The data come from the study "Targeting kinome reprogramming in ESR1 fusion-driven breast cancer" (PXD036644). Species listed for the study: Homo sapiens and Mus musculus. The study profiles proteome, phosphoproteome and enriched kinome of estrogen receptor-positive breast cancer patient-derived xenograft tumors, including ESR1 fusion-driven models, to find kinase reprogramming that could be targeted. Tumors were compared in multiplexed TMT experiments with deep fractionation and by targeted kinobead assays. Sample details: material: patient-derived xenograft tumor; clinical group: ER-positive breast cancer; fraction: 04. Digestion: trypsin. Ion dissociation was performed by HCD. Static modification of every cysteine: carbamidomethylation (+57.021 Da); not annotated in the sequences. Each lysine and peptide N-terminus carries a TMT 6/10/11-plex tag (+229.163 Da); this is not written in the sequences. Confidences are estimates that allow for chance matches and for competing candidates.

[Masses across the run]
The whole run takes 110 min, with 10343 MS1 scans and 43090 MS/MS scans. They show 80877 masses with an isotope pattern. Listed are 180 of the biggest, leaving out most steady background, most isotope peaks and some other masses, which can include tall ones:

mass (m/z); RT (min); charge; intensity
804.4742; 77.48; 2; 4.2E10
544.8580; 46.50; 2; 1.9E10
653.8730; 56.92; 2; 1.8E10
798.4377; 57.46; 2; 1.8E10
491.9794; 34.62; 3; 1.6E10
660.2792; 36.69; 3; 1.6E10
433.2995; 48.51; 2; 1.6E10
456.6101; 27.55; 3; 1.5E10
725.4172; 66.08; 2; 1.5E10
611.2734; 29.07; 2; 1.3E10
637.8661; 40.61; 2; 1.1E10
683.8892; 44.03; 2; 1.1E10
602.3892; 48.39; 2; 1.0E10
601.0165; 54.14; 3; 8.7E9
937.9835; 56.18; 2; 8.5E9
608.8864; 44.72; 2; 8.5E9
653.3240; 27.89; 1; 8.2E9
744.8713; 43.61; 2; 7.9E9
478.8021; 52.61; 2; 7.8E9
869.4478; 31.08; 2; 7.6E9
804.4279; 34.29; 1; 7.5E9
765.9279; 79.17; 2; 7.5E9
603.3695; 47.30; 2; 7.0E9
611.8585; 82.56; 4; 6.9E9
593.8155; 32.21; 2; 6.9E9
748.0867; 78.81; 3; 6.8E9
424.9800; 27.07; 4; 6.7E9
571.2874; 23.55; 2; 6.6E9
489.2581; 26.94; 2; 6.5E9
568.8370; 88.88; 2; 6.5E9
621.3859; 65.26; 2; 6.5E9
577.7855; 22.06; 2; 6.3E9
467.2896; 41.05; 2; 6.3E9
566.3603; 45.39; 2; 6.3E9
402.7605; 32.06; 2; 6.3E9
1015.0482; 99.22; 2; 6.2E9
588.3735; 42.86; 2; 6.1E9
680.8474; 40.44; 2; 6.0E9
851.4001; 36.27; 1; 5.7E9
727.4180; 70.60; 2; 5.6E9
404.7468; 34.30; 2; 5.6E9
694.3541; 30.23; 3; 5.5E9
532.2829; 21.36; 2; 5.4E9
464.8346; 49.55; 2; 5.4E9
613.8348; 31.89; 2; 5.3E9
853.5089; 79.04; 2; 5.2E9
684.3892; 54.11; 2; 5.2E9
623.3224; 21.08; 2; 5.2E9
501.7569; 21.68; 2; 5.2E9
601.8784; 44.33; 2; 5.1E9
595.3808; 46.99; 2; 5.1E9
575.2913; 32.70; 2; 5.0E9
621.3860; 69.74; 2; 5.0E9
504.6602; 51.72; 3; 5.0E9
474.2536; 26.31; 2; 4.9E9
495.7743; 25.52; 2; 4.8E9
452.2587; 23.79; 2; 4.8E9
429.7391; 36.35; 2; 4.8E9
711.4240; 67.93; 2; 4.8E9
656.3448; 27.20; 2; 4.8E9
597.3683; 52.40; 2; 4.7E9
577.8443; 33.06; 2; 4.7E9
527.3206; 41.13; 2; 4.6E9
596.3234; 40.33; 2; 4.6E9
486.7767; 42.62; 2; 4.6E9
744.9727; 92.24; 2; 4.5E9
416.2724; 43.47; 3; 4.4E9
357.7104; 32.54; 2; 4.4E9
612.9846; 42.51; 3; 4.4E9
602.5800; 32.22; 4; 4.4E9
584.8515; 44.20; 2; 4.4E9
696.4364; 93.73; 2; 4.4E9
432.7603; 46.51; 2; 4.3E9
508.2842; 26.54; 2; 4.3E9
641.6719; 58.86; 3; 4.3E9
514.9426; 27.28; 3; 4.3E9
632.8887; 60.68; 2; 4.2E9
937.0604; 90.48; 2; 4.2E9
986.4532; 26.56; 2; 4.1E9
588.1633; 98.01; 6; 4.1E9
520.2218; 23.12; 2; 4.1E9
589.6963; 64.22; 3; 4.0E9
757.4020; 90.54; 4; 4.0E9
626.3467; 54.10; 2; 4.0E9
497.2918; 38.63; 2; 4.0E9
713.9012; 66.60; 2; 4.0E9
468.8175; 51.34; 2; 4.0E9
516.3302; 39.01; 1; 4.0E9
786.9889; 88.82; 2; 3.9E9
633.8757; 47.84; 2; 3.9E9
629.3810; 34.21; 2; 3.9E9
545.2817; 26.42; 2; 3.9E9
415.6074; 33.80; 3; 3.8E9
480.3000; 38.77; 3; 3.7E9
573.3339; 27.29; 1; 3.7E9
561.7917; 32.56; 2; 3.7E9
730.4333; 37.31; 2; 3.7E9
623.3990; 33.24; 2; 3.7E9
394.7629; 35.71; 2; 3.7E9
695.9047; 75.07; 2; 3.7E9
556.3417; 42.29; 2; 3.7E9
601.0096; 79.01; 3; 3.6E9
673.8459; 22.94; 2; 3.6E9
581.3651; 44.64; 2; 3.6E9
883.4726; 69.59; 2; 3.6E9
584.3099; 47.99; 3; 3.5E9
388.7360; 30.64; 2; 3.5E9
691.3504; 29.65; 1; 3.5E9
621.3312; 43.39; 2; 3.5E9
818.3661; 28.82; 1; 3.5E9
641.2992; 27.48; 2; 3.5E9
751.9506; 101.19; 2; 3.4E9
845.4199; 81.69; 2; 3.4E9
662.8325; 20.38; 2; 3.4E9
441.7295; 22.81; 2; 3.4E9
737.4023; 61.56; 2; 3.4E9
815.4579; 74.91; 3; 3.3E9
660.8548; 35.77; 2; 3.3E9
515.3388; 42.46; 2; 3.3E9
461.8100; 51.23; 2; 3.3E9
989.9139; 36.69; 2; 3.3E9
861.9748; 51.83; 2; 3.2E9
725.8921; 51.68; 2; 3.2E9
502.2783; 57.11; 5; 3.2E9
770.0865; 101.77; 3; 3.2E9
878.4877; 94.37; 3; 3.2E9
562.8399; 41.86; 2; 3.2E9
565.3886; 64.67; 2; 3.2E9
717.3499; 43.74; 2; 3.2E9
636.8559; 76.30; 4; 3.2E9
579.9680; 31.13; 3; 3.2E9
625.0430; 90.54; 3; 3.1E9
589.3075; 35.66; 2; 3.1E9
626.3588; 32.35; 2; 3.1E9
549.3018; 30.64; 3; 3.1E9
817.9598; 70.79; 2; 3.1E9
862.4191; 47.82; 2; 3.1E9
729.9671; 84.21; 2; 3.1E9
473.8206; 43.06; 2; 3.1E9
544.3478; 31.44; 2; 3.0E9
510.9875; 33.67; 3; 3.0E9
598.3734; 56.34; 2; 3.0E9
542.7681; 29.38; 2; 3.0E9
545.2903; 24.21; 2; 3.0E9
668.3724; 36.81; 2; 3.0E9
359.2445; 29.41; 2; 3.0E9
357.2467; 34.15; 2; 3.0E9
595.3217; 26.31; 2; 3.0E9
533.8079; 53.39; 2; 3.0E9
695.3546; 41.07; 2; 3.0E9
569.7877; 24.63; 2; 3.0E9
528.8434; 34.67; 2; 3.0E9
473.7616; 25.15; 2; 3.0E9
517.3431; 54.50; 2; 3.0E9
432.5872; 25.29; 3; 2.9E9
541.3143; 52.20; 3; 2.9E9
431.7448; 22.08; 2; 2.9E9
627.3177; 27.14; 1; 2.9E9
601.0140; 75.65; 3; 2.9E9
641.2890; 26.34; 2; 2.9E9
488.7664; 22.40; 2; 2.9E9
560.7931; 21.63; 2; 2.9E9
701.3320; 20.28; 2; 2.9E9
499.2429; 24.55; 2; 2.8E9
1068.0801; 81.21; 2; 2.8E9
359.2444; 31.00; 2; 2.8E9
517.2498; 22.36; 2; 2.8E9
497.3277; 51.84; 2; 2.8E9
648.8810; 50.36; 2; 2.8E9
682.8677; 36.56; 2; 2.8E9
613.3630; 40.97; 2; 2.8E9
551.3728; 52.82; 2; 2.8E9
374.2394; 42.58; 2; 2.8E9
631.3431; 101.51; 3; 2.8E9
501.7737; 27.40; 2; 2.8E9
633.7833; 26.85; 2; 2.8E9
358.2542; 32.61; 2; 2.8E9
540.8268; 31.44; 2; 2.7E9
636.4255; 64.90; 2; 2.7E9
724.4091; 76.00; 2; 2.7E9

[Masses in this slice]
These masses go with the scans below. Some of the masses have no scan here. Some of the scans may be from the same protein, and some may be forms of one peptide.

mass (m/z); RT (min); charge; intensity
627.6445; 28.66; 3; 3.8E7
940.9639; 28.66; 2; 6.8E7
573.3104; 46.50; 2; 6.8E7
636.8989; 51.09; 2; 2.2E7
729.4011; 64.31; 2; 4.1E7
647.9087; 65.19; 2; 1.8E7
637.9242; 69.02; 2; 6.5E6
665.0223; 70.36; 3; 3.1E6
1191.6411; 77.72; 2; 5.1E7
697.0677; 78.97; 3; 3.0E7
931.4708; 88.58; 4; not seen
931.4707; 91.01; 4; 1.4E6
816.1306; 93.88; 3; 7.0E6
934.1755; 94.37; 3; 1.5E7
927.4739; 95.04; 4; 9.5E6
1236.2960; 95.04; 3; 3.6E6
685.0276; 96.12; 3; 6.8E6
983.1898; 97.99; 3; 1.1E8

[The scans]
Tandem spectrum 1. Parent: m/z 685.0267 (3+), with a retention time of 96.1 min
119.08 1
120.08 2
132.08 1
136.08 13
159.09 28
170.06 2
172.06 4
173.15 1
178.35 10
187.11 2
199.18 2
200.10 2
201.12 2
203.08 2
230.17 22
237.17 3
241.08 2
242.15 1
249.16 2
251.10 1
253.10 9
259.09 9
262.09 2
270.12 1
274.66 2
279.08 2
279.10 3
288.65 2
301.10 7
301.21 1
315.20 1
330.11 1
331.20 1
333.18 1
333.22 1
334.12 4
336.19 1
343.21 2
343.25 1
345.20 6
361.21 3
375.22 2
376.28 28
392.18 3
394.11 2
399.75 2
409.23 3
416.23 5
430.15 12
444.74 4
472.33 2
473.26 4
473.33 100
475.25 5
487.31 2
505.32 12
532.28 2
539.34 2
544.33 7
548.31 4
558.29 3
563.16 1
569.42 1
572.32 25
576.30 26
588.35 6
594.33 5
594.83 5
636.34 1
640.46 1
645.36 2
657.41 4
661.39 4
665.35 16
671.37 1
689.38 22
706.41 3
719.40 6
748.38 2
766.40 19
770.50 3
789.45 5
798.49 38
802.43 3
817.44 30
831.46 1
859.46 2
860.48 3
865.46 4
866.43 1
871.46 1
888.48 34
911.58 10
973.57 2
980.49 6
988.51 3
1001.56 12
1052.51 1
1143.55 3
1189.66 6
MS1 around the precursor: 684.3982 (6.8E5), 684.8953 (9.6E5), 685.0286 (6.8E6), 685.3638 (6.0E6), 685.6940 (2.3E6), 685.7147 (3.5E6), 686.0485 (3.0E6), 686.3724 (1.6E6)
Sequences that fit:
#1 MNTLQAIWM[Oxidation]MDPK 98%
Source protein: Heat shock protein 75 kDa, mitochondrial (TRAP1, Q12931, Homo sapiens)
Peak assignments: Imm-W at 159.09 | QA internal at 200.10 | intact tag at 230.17 | y(2)++ at 237.17 | LQ internal at 242.15 | M[Oxidation]M internal at 279.08 | a(1) at 333.22 | WM[Oxidation] internal at 334.12 | b(1) at 361.21 | y(1) at 376.28 | M[Oxidation]MD internal at 394.11 | y(2) at 473.33 | b(2) at 475.25 | a(3) at 548.31 | b(3)-H2O at 558.29 | b(3) at 576.30 | y(3) at 588.35 | a(4) at 661.39 | b(4)-H2O at 671.37 | b(4) at 689.38 | y(4) at 719.40 | a(5) at 789.45 | y(5)-CH4SO at 802.43 | b(5) at 817.44 | a(6) at 860.48 | y(5) at 866.43 | b(6)-NH3 at 871.46 | b(6) at 888.48 | a(7) at 973.57 | y(6)-CH4SO at 988.51 | b(7) at 1001.56 | y(6) at 1052.51
Probable co-eluting peptide: ADGVLLLYDVTCEK (3+, m/z 685.38): b(2) at 416.23 | b(3) at 473.26 | y(2) at 505.32 | b(4) at 572.32 | y(3) at 665.35 | y(4) at 766.40 | b(6) at 798.49 | y(5) at 865.46 | b(7) at 911.58 | y(6) at 980.49 | y(7) at 1143.55 | b(9) at 1189.66

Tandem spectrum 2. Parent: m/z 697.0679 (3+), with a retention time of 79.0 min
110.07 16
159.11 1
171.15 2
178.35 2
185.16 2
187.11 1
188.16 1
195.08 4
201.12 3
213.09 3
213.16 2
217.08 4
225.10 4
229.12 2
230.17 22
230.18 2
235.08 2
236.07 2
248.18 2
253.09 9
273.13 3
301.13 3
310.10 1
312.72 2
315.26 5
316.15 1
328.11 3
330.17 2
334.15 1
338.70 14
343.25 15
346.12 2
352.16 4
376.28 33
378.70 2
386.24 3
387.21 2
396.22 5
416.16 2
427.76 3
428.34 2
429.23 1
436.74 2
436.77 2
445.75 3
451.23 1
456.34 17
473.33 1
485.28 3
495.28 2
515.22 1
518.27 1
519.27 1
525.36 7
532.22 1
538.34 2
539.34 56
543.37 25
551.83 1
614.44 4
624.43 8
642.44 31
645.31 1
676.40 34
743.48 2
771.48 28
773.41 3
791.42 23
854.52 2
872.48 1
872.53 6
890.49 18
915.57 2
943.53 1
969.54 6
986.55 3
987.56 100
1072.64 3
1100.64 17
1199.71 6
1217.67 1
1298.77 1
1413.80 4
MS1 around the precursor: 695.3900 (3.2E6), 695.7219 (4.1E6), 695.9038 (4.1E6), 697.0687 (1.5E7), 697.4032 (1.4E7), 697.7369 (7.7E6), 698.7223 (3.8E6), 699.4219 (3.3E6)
Sequences that fit:
#1 LISVETDIVVDHYK 99%
Source protein: Heat shock protein 75 kDa, mitochondrial (TRAP1, Q12931, Homo sapiens)
Peak assignments: Imm-H at 110.07 | SV-CO internal at 159.11 | IV-CO internal at 185.16 | SV internal at 187.11 | IS internal at 201.12 | IV internal at 213.16 | TD internal at 217.08 | DH-CO internal at 225.10 | VE internal at 229.12 | intact tag at 230.17 | DH internal at 253.09 | HY-CO internal at 273.13 | HY internal at 301.13 | a(1) at 315.26 | SVE internal at 316.15 | ETD-H2O internal at 328.11 | VET internal at 330.17 | y(3)++ at 338.70 | b(1) at 343.25 | ETD internal at 346.12 | VDH internal at 352.16 | y(1) at 376.28 | y(4)-H2O++ at 387.21 | y(4)++ at 396.22 | DHY internal at 416.16 | a(2) at 428.34 | ISVE internal at 429.23 | y(5)-H2O++ at 436.74 | y(5)++ at 445.75 | VVDH internal at 451.23 | b(2) at 456.34 | y(6)++ at 495.28 | VDHY internal at 515.22 | b(3)-H2O at 525.36 | y(2) at 539.34 | b(3) at 543.37 | y(7)++ at 551.83 | a(4) at 614.44 | b(4)-H2O at 624.43 | b(4) at 642.44 | y(3) at 676.40 | a(5) at 743.48 | b(5) at 771.48 | y(4)-H2O at 773.41 | y(4) at 791.42 | b(6)-H2O at 854.52 | y(5)-H2O at 872.48 | b(6) at 872.53 | y(5) at 890.49 | b(7)-H2O at 969.54 | b(7) at 987.56 | a(8) at 1072.64 | b(8) at 1100.64 | b(9) at 1199.71 | y(8) at 1217.67 | b(10) at 1298.77 | b(11) at 1413.80

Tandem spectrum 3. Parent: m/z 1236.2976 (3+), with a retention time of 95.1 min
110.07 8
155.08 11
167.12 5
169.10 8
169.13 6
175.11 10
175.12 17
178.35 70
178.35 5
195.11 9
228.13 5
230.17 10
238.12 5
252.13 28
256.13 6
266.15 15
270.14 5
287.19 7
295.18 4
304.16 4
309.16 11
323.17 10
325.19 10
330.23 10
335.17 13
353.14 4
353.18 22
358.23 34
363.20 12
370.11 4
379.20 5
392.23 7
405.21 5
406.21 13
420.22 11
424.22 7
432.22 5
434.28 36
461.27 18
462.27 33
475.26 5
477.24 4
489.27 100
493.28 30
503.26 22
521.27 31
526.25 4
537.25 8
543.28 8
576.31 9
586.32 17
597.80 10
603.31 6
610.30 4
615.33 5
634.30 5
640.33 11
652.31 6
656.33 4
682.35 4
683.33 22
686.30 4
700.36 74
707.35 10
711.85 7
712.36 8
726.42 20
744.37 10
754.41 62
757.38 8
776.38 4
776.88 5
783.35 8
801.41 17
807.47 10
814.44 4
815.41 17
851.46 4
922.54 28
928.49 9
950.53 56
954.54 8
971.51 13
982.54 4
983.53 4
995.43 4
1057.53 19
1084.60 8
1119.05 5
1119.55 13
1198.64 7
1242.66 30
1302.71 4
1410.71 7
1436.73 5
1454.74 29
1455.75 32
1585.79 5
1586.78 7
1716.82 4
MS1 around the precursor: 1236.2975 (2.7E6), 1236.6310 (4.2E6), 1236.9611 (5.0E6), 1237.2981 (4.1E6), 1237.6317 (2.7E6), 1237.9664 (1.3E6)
Sequences that fit:
#1 GAMPPAPVPPGTPAPPGPATMMPDGTLGLTPPTTER 99%
Source protein: Non-POU domain-containing octamer-binding protein (Nono, Q99K48, Mus musculus)
Peak assignments: PG internal at 155.08 | PP-CO internal at 167.12 | PA internal at 169.10 | y(1) at 175.12 | PP internal at 195.11 | intact tag at 230.17 | PGT-H2O internal at 238.12 | PPG internal at 252.13 | PGT internal at 256.13 | PPA internal at 266.15 | TPA internal at 270.14 | b(1) at 287.19 | y(2) at 304.16 | APPG internal at 323.17 | a(2) at 330.23 | PPGT internal at 353.18 | b(2) at 358.23 | PPAP internal at 363.20 | y(3) at 405.21 | PAPPG internal at 420.22 | PGTPA internal at 424.22 | a(3) at 461.27 | PPAPV internal at 462.27 | b(3) at 489.27 | PPGTPA internal at 521.27 | PPTTE internal at 526.25 | b(4) at 586.32 | y(5) at 603.31 | y(6)-H2O at 682.35 | y(6)-NH3 at 683.33 | y(6) at 700.36 | a(6) at 726.42 | b(6) at 754.41 | y(7) at 801.41 | b(7) at 851.46 | a(8) at 922.54 | b(8) at 950.53 | y(9) at 971.51 | y(10) at 1084.60 | y(22)++ at 1119.05 | y(22)++ isotope at 1119.55 | y(12) at 1242.66 | b(12) at 1302.71 | y(14)-H2O at 1436.73 | y(14) at 1454.74 | y(14) isotope at 1455.75 | y(15) at 1585.79 | y(15) isotope at 1586.78 | y(16) at 1716.82

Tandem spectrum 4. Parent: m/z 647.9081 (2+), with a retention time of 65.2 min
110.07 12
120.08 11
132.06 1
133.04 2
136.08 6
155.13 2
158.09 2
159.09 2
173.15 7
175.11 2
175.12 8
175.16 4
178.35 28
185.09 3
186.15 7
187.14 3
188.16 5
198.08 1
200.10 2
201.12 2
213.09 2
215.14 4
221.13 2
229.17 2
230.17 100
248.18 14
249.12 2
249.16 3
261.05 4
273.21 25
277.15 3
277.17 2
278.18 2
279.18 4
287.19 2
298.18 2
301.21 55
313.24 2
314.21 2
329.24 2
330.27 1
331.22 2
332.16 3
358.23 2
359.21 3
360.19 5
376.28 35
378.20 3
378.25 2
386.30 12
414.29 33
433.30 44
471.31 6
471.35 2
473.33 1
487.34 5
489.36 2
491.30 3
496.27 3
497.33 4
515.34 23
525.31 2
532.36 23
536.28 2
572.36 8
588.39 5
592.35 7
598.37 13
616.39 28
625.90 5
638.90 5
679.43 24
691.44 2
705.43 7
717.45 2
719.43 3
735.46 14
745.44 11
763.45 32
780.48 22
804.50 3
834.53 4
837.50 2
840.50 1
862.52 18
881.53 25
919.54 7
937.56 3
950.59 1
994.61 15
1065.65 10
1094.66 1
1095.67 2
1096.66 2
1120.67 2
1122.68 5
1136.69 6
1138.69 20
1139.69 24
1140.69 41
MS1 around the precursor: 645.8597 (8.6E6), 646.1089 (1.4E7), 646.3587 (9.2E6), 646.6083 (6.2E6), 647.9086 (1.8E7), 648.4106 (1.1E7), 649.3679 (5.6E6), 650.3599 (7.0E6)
Sequences that fit:
#1 ALTTFVGK 99%
Source protein: Titin (Ttn, A2ASS6, Mus musculus)
Peak assignments: Imm-F at 120.08 | LT-CO internal at 187.14 | LT internal at 215.14 | TF-CO internal at 221.13 | intact tag at 230.17 | TF internal at 249.12 | a(1) at 273.21 | b(1) at 301.21 | y(1) at 376.28 | a(2) at 386.30 | b(2) at 414.29 | y(2) at 433.30 | a(3) at 487.34 | b(3)-H2O at 497.33 | b(3) at 515.34 | y(3) at 532.36 | a(4) at 588.39 | b(4)-H2O at 598.37 | b(4) at 616.39 | precursor-H2O++ at 638.90 | y(4) at 679.43 | a(5) at 735.46 | b(5)-H2O at 745.44 | b(5) at 763.45 | y(5) at 780.48 | a(6) at 834.53 | b(6) at 862.52 | y(6) at 881.53 | b(7) at 919.54 | y(7) at 994.61

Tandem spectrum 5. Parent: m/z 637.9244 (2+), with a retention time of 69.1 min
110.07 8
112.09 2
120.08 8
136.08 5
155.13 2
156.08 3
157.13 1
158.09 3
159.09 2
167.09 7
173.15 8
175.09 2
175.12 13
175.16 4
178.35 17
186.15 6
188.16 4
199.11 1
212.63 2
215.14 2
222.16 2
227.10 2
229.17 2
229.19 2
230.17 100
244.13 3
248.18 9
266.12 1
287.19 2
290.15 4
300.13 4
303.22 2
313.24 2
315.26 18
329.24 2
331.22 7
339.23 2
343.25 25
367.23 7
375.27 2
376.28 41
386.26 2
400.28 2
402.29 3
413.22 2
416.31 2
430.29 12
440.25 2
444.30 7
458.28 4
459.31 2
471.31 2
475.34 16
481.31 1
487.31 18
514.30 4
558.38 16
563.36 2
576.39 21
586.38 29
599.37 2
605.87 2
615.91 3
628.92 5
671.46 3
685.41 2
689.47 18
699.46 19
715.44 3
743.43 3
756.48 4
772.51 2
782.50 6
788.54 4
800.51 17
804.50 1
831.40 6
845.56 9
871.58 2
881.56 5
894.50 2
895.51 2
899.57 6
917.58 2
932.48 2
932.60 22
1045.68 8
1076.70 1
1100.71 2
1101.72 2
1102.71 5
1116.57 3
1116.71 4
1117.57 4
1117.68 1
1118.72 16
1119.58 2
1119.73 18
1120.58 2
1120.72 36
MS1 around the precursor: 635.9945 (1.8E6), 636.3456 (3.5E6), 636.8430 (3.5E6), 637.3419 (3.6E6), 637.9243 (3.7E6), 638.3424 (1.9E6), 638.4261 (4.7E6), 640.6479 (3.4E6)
Sequences that fit:
#1 LSGVLTVK 99%
Source protein: Titin (Ttn, A2ASS6, Mus musculus)
Peak assignments: LT internal at 215.14 | intact tag at 230.17 | SGV internal at 244.13 | a(1) at 315.26 | b(1) at 343.25 | y(1) at 376.28 | y(5)-NH3++ at 386.26 | a(2) at 402.29 | b(2) at 430.29 | a(3) at 459.31 | y(2) at 475.34 | b(3) at 487.31 | y(3)-H2O at 558.38 | y(3) at 576.39 | b(4) at 586.38 | precursor-H2O++ at 628.92 | y(4)-H2O at 671.46 | y(4) at 689.47 | b(5) at 699.46 | a(6) at 772.51 | b(6)-H2O at 782.50 | y(5) at 788.54 | b(6) at 800.51 | y(6) at 845.56 | a(7) at 871.58 | b(7)-H2O at 881.56 | b(7) at 899.57 | y(7) at 932.60

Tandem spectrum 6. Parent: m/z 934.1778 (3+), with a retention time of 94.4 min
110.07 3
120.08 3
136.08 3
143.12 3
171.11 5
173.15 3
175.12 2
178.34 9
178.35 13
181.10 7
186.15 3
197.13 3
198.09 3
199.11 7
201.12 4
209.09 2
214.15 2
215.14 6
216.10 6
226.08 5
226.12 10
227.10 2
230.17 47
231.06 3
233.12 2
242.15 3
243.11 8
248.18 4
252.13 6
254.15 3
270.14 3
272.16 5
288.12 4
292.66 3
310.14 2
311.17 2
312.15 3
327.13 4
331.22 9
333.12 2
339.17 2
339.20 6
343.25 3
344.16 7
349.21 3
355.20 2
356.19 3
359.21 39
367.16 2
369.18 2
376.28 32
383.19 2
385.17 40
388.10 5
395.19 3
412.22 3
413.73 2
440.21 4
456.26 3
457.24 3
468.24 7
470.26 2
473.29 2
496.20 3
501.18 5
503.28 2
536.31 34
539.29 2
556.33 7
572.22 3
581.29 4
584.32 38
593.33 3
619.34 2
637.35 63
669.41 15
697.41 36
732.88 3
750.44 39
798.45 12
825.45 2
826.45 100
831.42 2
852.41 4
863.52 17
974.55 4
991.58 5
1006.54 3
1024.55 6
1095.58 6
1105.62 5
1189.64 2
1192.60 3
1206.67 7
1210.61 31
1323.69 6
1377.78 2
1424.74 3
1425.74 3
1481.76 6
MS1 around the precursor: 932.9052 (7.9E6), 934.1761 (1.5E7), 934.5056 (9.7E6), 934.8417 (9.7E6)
Sequences that fit:
#1 EPQIEPTADLTGITNQLITCK 99%
Source protein: Titin (Ttn, A2ASS6, Mus musculus)
Peak assignments: GI-CO internal at 143.12 | GI internal at 171.11 | PT-H2O internal at 181.10 | LT-H2O internal at 197.13 | TN-H2O internal at 198.09 | PT internal at 199.11 | EP-H2O internal at 209.09 | QI-CO internal at 214.15 | LT internal at 215.14 | TN internal at 216.10 | PQ internal at 226.12 | EP internal at 227.10 | intact tag at 230.17 | QI internal at 242.15 | NQ internal at 243.11 | PTA-H2O internal at 252.13 | LTG-H2O internal at 254.15 | PTA internal at 270.14 | LTG internal at 272.16 | TAD internal at 288.12 | a(1) at 331.22 | PQI internal at 339.20 | TNQ internal at 344.16 | NQL internal at 356.19 | b(1) at 359.21 | y(1) at 376.28 | PTAD internal at 385.17 | b(2) at 456.26 | ITNQ internal at 457.24 | PQIE internal at 468.24 | y(2) at 536.31 | a(3) at 556.33 | b(3) at 584.32 | y(3)-H2O at 619.34 | y(3) at 637.35 | a(4) at 669.41 | b(4) at 697.41 | y(4) at 750.44 | a(5) at 798.45 | b(5) at 826.45 | y(5) at 863.52 | y(6)-NH3 at 974.55 | y(6) at 991.58 | b(7)-H2O at 1006.54 | b(7) at 1024.55 | b(8) at 1095.58 | y(7) at 1105.62 | y(8)-NH3 at 1189.64 | b(9)-H2O at 1192.60 | y(8) at 1206.67 | b(9) at 1210.61 | b(10) at 1323.69 | b(11) at 1424.74 | b(11) isotope at 1425.74 | b(12) at 1481.76

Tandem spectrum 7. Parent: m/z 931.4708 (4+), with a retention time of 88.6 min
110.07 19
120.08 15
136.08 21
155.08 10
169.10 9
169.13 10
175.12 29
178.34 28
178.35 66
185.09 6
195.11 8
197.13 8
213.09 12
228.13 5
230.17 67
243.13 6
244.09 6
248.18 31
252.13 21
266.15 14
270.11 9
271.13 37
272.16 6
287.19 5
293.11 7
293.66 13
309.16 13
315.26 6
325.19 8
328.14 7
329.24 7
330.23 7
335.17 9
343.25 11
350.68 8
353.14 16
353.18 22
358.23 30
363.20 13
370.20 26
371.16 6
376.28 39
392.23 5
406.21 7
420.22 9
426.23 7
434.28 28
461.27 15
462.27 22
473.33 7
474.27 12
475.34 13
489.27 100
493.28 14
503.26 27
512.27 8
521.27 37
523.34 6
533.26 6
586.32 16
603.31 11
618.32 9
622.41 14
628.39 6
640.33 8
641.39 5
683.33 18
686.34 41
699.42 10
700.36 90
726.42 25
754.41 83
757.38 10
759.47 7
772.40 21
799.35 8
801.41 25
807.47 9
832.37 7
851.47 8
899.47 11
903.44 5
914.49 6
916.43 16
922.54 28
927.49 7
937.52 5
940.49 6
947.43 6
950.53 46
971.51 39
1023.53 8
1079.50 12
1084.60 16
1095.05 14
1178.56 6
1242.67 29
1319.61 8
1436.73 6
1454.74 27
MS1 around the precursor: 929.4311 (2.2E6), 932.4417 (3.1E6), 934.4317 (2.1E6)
Sequences that fit:
#1 GAMPPAPVPPGTPAPPGPATMM[Oxidation]PDGTLGLTPPTTER 45%
#2 GAMPPAPVPPGTPAPPGPATM[Oxidation]MPDGTLGLTPPTTER 40%
Positional isomers that this scan does not fully resolve.
Source protein: Non-POU domain-containing octamer-binding protein (Nono, Q99K48, Mus musculus)
Peak assignments (first sequence): y(1) at 175.12 | intact tag at 230.17 | PPG internal at 252.13 | PPA internal at 266.15 | PDG internal at 270.11 | GTL internal at 272.16 | b(1) at 287.19 | a(2) at 330.23 | y(6)++ at 350.68 | PPGT internal at 353.18 | b(2) at 358.23 | PPAP internal at 363.20 | PDGT internal at 371.16 | PAPPG internal at 420.22 | a(3) at 461.27 | PPAPV internal at 462.27 | b(3) at 489.27 | PPGTPA internal at 521.27 | b(4) at 586.32 | y(5) at 603.31 | y(6)-NH3 at 683.33 | y(6) at 700.36 | a(6) at 726.42 | b(6) at 754.41 | y(7) at 801.41 | b(7) at 851.47 | y(8) at 914.49 | a(8) at 922.54 | b(8) at 950.53 | y(9) at 971.51 | y(10) at 1084.60 | y(12) at 1242.67 | y(14) at 1454.74

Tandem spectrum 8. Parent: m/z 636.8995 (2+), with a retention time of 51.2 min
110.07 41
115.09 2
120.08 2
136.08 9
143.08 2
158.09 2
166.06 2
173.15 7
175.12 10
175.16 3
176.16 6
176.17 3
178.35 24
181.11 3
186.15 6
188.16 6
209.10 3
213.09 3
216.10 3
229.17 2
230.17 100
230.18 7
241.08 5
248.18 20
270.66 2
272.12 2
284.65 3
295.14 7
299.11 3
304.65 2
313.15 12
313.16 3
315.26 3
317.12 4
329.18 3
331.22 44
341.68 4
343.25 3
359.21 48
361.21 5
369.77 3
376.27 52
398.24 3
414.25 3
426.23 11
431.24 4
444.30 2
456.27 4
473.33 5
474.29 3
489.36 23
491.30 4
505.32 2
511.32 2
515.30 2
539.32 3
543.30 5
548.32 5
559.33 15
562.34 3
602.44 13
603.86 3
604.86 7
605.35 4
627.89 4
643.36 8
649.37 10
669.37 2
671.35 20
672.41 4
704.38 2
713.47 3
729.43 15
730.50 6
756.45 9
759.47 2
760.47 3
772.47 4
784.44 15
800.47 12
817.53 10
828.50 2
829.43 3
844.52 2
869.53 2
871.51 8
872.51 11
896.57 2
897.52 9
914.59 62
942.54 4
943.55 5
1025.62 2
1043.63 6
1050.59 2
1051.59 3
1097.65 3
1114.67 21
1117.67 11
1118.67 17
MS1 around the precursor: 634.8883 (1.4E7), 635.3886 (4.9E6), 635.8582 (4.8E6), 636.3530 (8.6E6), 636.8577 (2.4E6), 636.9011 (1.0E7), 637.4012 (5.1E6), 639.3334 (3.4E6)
Sequences that fit:
#1 EPSQLLK 99%
Source protein: Titin (Ttn, A2ASS6, Mus musculus) (or a close relative)
Peak assignments: intact tag at 230.17 | PSQ-H2O internal at 295.14 | PSQ internal at 313.15 | SQL internal at 329.18 | a(1) at 331.22 | b(1) at 359.21 | y(1) at 376.27 | PSQL internal at 426.23 | b(2) at 456.27 | y(2) at 489.36 | a(3) at 515.30 | PSQLL internal at 539.32 | b(3) at 543.30 | y(3) at 602.44 | precursor-H2O++ at 627.89 | a(4) at 643.36 | b(4) at 671.35 | y(4)-NH3 at 713.47 | y(4) at 730.50 | a(5) at 756.45 | b(5) at 784.44 | y(5) at 817.53 | a(6) at 869.53 | y(6)-H2O at 896.57 | b(6) at 897.52 | y(6) at 914.59

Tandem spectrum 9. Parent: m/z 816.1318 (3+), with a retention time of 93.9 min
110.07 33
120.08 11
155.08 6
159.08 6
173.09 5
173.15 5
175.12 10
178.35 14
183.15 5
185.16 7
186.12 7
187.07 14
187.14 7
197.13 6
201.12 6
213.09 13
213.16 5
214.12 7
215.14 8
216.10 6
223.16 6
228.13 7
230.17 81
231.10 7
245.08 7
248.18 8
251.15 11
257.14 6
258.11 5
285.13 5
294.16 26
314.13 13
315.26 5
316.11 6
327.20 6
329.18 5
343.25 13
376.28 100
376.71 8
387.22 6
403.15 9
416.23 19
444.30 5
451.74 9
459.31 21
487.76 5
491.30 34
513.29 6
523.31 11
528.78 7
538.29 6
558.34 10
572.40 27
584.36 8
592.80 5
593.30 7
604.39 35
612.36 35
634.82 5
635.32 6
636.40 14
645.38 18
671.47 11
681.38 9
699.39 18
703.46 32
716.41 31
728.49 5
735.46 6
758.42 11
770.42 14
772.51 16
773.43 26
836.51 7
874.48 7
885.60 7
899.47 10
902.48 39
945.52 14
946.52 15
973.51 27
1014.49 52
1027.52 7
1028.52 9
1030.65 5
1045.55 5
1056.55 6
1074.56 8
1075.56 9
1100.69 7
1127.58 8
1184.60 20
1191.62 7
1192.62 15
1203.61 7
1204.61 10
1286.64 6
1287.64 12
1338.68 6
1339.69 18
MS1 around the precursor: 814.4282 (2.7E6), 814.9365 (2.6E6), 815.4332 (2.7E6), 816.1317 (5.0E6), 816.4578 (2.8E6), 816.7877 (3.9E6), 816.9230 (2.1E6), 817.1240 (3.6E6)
Sequences that fit:
#1 LTNSAGEATETLNVIVLDK 99%
Source protein: Titin (Ttn, A2ASS6, Mus musculus)
Peak assignments: SAG internal at 216.10 | intact tag at 230.17 | AGE internal at 258.11 | a(1) at 315.26 | LNV internal at 327.20 | TLN internal at 329.18 | b(1) at 343.25 | y(1) at 376.28 | b(2) at 444.30 | y(2) at 491.30 | b(3) at 558.34 | y(3) at 604.39 | b(4) at 645.38 | b(5)-NH3 at 699.39 | y(4) at 703.46 | b(5) at 716.41 | b(6) at 773.43 | a(7) at 874.48 | b(7) at 902.48 | a(8) at 945.52 | a(8) isotope at 946.52 | b(8) at 973.51 | b(9)-H2O at 1056.55 | b(9) at 1074.56 | b(9) isotope at 1075.56 | b(10) at 1203.61 | b(10) isotope at 1204.61 | b(11)-H2O at 1286.64

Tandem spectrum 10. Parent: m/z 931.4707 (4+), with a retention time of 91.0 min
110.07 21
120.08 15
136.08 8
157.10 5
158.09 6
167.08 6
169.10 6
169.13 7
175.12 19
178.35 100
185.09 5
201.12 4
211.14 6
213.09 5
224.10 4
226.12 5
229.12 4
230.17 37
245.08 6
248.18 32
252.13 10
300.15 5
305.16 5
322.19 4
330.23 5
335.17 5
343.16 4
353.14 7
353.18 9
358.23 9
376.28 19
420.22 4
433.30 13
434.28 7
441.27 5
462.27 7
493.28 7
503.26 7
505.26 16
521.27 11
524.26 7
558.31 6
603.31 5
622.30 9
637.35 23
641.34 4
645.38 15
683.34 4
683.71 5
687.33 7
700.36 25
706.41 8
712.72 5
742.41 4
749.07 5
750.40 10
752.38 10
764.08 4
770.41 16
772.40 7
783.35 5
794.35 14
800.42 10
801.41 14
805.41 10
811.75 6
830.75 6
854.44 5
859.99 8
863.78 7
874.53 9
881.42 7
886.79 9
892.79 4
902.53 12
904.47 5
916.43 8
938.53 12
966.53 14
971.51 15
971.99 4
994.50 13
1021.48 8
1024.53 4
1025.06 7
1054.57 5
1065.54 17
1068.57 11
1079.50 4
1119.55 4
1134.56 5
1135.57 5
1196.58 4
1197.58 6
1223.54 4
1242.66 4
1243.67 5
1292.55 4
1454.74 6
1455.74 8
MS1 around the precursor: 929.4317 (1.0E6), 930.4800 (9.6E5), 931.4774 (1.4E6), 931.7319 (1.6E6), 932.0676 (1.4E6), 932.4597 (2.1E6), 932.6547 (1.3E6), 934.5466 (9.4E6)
Relative to scan 3, the neutral mass is about 15.98 Da heavier. The peaks in common include that scan's b(2), y(1), y(5), y(6), y(7), y(9), y(12) and y(14). Moved by the same mass: scan 3's b(3) to 505.26, b(6) to 770.41, b(8) to 966.53.
Sequences that fit:
#1 GAM[Oxidation]PPAPVPPGTPAPPGPATMMPDGTLGLTPPTTER 90%
Source protein: Non-POU domain-containing octamer-binding protein (Nono, Q99K48, Mus musculus)
Peak assignments: y(1)-NH3 at 158.09 | y(1) at 175.12 | intact tag at 230.17 | a(2) at 330.23 | b(2) at 358.23 | b(3)-CH4SO at 441.27 | b(3) at 505.26 | y(5) at 603.31 | y(6)-NH3 at 683.34 | y(6) at 700.36 | b(6)-CH4SO at 706.41 | a(6) at 742.41 | b(6) at 770.41 | y(7) at 801.41 | b(8)-CH4SO at 902.53 | a(8) at 938.53 | b(8) at 966.53 | y(9) at 971.51 | y(12) at 1242.66 | y(12) isotope at 1243.67 | y(14) at 1454.74 | y(14) isotope at 1455.74
Probable co-eluting peptide: NYDGDVQSDSVAQGYGSLGM[Oxidation]MTSVLVCPDGK (4+, m/z 931.94): y(1) at 376.28 | y(2) at 433.30 | b(3) at 622.30 | y(4) at 645.38 | b(5) at 794.35 | y(5) at 805.41 | y(6) at 904.47 | b(7) at 1021.48 | b(9) at 1223.54

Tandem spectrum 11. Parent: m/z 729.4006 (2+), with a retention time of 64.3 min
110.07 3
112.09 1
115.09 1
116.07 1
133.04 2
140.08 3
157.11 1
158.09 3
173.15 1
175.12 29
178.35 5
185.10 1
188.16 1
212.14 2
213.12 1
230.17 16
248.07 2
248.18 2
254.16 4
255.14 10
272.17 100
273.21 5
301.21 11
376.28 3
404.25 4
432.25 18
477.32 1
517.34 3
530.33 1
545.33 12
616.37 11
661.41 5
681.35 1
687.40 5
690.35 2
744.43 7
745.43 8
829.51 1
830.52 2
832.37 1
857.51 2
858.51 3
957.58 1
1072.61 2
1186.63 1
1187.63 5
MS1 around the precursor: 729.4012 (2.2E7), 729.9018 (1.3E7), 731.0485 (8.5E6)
Sequences that fit:
#1 AMIAAGLVDDPR 99%
Source protein: Heat shock protein 75 kDa, mitochondrial (TRAP1, Q12931, Homo sapiens)
Peak assignments: Imm-R-NH3 at 112.09 | y(1)-H2O at 157.11 | y(1)-NH3 at 158.09 | y(1) at 175.12 | intact tag at 230.17 | y(2)-H2O at 254.16 | y(2)-NH3 at 255.14 | y(2) at 272.17 | a(1) at 273.21 | b(1) at 301.21 | a(2) at 404.25 | b(2) at 432.25 | a(3) at 517.34 | b(3) at 545.33 | b(4) at 616.37 | b(5) at 687.40 | b(6) at 744.43 | a(7) at 829.51 | b(7) at 857.51 | b(10) at 1186.63

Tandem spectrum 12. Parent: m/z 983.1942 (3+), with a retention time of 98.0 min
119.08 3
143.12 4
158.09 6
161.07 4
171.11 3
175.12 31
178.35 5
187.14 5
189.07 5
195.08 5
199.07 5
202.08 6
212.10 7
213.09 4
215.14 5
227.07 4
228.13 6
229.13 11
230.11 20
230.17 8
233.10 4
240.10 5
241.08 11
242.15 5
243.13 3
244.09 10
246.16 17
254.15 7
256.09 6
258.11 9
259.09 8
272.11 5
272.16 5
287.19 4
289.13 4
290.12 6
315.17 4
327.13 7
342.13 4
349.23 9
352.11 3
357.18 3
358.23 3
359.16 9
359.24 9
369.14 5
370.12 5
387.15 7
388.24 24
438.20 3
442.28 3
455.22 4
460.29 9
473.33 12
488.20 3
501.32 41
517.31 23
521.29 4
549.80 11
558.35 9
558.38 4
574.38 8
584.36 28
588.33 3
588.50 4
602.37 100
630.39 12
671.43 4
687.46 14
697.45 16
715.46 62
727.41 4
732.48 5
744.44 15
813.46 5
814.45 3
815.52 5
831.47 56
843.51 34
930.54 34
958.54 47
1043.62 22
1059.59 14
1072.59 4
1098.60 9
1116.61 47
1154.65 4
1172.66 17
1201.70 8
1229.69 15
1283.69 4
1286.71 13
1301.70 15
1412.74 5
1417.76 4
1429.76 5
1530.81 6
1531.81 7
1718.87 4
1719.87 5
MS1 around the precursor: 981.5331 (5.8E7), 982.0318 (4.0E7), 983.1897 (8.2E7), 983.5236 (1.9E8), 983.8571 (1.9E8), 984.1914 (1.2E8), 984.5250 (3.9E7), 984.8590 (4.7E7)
Sequences that fit:
#1 GTITIQDTGIGMTQEELVSNLGTIAR 99%
Source protein: Heat shock protein 75 kDa, mitochondrial (TRAP1, Q12931, Homo sapiens)
Peak assignments: GI-CO internal at 143.12 | y(1)-NH3 at 158.09 | GM-CO internal at 161.07 | GI internal at 171.11 | y(1) at 175.12 | TI-CO internal at 187.14 | GM internal at 189.07 | SN internal at 202.08 | TQ-H2O internal at 212.10 | TI internal at 215.14 | NL internal at 228.13 | y(2)-NH3 at 229.13 | TQ internal at 230.11 | intact tag at 230.17 | MT internal at 233.10 | QE-H2O internal at 240.10 | EE-H2O internal at 241.08 | IQ internal at 242.15 | EL internal at 243.13 | QD internal at 244.09 | y(2) at 246.16 | TGI-H2O internal at 254.15 | QE internal at 258.11 | EE internal at 259.09 | GMT-H2O internal at 272.11 | TGI internal at 272.16 | b(1) at 287.19 | GMT internal at 290.12 | SNL internal at 315.17 | IQD internal at 357.18 | TQE internal at 359.16 | y(3) at 359.24 | QEE-H2O internal at 369.14 | QEE internal at 387.15 | b(2) at 388.24 | y(4)-H2O at 442.28 | y(4) at 460.29 | a(3) at 473.33 | TQEE internal at 488.20 | b(3) at 501.32 | y(5) at 517.31 | a(4) at 574.38 | b(4)-H2O at 584.36 | b(4) at 602.37 | y(6) at 630.39 | a(5) at 687.46 | b(5)-H2O at 697.45 | b(5) at 715.46 | y(7)-NH3 at 727.41 | y(7) at 744.44 | y(8)-H2O at 813.46 | y(8)-NH3 at 814.45 | a(6) at 815.52 | y(8) at 831.47 | b(6) at 843.51 | y(9) at 930.54 | b(7) at 958.54 | y(10) at 1043.62 | b(8) at 1059.59 | b(9)-H2O at 1098.60 | b(9) at 1116.61 | y(11)-H2O at 1154.65 | y(11) at 1172.66 | a(10) at 1201.70 | b(10) at 1229.69 | y(12)-H2O at 1283.69 | b(11) at 1286.71 | y(12) at 1301.70 | y(13)-NH3 at 1412.74 | b(12) at 1417.76 | y(13) at 1429.76 | y(14) at 1530.81 | y(14) isotope at 1531.81 | y(16) at 1718.87 | y(16) isotope at 1719.87

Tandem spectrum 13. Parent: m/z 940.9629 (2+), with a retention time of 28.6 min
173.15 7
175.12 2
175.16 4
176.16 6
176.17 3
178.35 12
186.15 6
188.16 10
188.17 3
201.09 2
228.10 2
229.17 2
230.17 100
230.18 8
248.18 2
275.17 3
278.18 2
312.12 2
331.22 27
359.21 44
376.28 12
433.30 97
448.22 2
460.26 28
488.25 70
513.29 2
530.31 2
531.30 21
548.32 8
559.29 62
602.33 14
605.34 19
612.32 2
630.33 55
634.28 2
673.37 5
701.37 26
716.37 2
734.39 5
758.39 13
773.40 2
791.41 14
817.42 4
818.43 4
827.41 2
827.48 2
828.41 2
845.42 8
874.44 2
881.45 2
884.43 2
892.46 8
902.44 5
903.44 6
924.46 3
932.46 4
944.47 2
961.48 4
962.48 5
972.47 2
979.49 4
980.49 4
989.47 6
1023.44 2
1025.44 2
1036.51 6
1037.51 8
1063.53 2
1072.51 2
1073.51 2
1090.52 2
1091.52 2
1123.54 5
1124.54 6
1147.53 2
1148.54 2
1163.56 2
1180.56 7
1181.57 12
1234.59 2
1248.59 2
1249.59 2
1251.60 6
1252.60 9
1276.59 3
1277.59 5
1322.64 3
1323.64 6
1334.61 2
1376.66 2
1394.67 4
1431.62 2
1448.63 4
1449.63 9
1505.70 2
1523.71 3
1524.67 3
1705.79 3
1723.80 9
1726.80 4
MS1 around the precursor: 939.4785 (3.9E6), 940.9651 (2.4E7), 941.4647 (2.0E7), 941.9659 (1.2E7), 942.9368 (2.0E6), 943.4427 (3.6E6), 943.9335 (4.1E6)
Sequences that fit:
#1 EEAAAGSGSTGEGDGK 99%
Source protein: 26S proteasome non-ATPase regulatory subunit 3 (Psmd3, P14685, Mus musculus)
Peak assignments: EA internal at 201.09 | intact tag at 230.17 | a(1) at 331.22 | b(1) at 359.21 | y(1) at 376.28 | y(2) at 433.30 | a(2) at 460.26 | b(2) at 488.25 | y(3)-H2O at 530.31 | a(3) at 531.30 | y(3) at 548.32 | b(3) at 559.29 | a(4) at 602.33 | y(4) at 605.34 | b(4)-H2O at 612.32 | b(4) at 630.33 | a(5) at 673.37 | b(5) at 701.37 | y(5)-H2O at 716.37 | y(5) at 734.39 | b(6) at 758.39 | y(6)-H2O at 773.40 | y(6) at 791.41 | a(7) at 817.42 | b(7)-H2O at 827.41 | b(7) at 845.42 | y(7)-H2O at 874.44 | b(8)-H2O at 884.43 | y(7) at 892.46 | b(8) at 902.44 | y(8)-H2O at 961.48 | y(8)-H2O isotope at 962.48 | y(8) at 979.49 | y(8) isotope at 980.49 | b(9) at 989.47 | y(9) at 1036.51 | b(10)-H2O at 1072.51 | b(10) at 1090.52 | y(10) at 1123.54 | y(10) isotope at 1124.54 | b(11) at 1147.53 | b(11) isotope at 1148.54 | y(11) at 1180.56 | a(12) at 1248.59 | a(12) isotope at 1249.59 | y(12) at 1251.60 | y(12) isotope at 1252.60 | b(12) at 1276.59 | y(13) at 1322.64 | y(14)-NH3 at 1376.66 | b(14) at 1448.63

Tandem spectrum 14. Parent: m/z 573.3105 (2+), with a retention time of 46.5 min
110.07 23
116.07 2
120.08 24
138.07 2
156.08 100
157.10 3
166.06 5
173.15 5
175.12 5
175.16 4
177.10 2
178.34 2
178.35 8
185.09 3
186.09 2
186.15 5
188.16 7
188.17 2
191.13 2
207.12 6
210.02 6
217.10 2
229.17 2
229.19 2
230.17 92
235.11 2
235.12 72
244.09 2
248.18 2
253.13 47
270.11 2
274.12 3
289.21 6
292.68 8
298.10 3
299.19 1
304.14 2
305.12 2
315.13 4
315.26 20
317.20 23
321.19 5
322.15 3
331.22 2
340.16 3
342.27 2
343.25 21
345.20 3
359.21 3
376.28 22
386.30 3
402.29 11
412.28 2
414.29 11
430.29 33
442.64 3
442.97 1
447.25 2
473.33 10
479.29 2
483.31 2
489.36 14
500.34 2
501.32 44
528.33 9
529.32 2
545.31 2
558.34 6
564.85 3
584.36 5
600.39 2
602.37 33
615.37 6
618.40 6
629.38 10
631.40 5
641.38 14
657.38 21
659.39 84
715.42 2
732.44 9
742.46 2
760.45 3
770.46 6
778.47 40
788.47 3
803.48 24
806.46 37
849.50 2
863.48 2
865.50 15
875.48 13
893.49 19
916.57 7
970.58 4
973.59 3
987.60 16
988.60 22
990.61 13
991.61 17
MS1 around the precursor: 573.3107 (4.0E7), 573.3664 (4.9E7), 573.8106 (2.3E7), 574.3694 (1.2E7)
Sequences that fit:
#1 SLATGFSPH 99%
Source protein: WD repeat and FYVE domain-containing protein 1 (WDFY1, Q8IWB7, Homo sapiens)
Peak assignments: Imm-H at 110.07 | Imm-F at 120.08 | y(1)-H2O at 138.07 | y(1) at 156.08 | SP-CO internal at 157.10 | SP internal at 185.09 | FS-H2O internal at 217.10 | intact tag at 230.17 | FS internal at 235.11 | y(2)-H2O at 235.12 | y(2) at 253.13 | a(1) at 289.21 | b(1) at 317.20 | y(3)-H2O at 322.15 | y(3) at 340.16 | a(2) at 402.29 | b(2)-H2O at 412.28 | b(2) at 430.29 | a(3) at 473.33 | b(3)-H2O at 483.31 | b(3) at 501.32 | b(4)-H2O at 584.36 | b(4) at 602.37 | a(5) at 631.40 | b(5)-H2O at 641.38 | b(5) at 659.39 | a(6) at 778.47 | b(6) at 806.46 | a(7) at 865.50 | b(7)-H2O at 875.48 | b(7) at 893.49

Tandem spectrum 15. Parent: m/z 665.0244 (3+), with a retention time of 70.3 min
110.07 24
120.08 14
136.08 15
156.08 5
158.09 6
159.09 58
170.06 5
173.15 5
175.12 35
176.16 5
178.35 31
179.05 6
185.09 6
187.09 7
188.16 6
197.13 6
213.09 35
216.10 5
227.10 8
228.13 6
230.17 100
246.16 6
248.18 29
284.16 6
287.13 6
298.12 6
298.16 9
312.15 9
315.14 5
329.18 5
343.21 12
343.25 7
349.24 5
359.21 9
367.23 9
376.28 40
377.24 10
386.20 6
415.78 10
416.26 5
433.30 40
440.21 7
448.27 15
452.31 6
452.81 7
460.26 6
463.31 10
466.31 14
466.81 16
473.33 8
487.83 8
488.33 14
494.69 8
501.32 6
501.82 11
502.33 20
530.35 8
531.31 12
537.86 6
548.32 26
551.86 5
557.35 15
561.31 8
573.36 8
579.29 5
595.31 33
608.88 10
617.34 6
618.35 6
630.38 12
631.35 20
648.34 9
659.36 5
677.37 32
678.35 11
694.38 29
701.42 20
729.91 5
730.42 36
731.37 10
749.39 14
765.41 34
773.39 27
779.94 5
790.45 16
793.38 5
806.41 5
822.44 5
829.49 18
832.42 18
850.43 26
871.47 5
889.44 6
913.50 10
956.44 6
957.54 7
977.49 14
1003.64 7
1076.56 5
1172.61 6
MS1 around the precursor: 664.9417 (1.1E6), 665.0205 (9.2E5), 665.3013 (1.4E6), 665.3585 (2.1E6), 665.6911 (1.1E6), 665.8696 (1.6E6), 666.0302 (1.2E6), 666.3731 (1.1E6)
Sequences that fit:
#1 ETTSTTWQVVSQAVAR 99%
Source protein: Titin (Ttn, A2ASS6, Mus musculus)
Peak assignments: y(1)-NH3 at 158.09 | Imm-W at 159.09 | y(1) at 175.12 | intact tag at 230.17 | y(2) at 246.16 | SQA internal at 287.13 | b(1) at 359.21 | VSQA internal at 386.20 | y(4) at 416.26 | b(2) at 460.26 | b(3) at 561.31 | y(6) at 631.35 | b(4) at 648.34 | y(7) at 730.42 | b(5)-H2O at 731.37 | b(5) at 749.39 | a(6) at 822.44 | y(8) at 829.49 | b(6)-H2O at 832.42 | b(6) at 850.43 | y(9) at 957.54
Probable co-eluting peptide: FAM[Oxidation]VAPDVQIEDGK (3+, m/z 665.36): y(1) at 376.28 | y(2) at 433.30 | b(2) at 448.27 | y(3) at 548.32 | b(3) at 595.31 | y(4) at 677.37 | b(4) at 694.38 | b(5) at 765.41 | y(5) at 790.45 | b(7) at 977.49 | b(8) at 1076.56

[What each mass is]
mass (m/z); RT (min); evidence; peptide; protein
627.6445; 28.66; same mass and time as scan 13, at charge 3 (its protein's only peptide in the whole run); EEAAAGSGSTGEGDGK; Psmd3 (rests on one peptide)
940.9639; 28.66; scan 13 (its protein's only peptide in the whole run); EEAAAGSGSTGEGDGK; Psmd3 (rests on one peptide)
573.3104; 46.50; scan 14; SLATGFSPH; WDFY1
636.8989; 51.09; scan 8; EPSQLLK; Ttn (or a close relative)
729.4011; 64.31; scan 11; AMIAAGLVDDPR; TRAP1
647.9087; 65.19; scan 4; ALTTFVGK; Ttn
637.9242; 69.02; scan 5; LSGVLTVK; Ttn
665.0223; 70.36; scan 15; ETTSTTWQVVSQAVAR; Ttn
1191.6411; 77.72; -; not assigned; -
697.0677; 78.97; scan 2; LISVETDIVVDHYK; TRAP1
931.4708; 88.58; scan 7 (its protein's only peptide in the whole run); GAMPPAPVPPGTPAPPGPATMM[Oxidation]PDGTLGLTPPTTER (site uncertain); Nono (rests on one peptide)
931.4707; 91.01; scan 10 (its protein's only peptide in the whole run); GAM[Oxidation]PPAPVPPGTPAPPGPATMMPDGTLGLTPPTTER; Nono (rests on one peptide)
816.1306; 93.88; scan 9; LTNSAGEATETLNVIVLDK; Ttn
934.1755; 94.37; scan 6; EPQIEPTADLTGITNQLITCK; Ttn
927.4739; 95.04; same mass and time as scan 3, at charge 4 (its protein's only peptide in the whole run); GAMPPAPVPPGTPAPPGPATMMPDGTLGLTPPTTER; Nono (rests on one peptide)
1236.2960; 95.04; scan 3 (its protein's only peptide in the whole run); GAMPPAPVPPGTPAPPGPATMMPDGTLGLTPPTTER; Nono (rests on one peptide)
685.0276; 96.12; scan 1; MNTLQAIWM[Oxidation]MDPK; TRAP1
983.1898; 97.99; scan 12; GTITIQDTGIGMTQEELVSNLGTIAR; TRAP1

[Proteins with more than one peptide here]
- Scans 1, 2, 11 and 12: 4 peptides of Heat shock protein 75 kDa, mitochondrial (TRAP1, Q12931, Homo sapiens). These scans cover residues 152-177, 292-304, 547-560 and 676-687 of its 704 residues.
- Scans 4, 5, 6, 8, 9 and 15: 6 peptides of Titin (Ttn, A2ASS6, Mus musculus). These scans cover residues 4447-4454, 5194-5200, 19996-20003, 24011-24029, 27317-27332 and 30429-30449 of its 35213 residues. 1 of the peptides could also come from a close relative.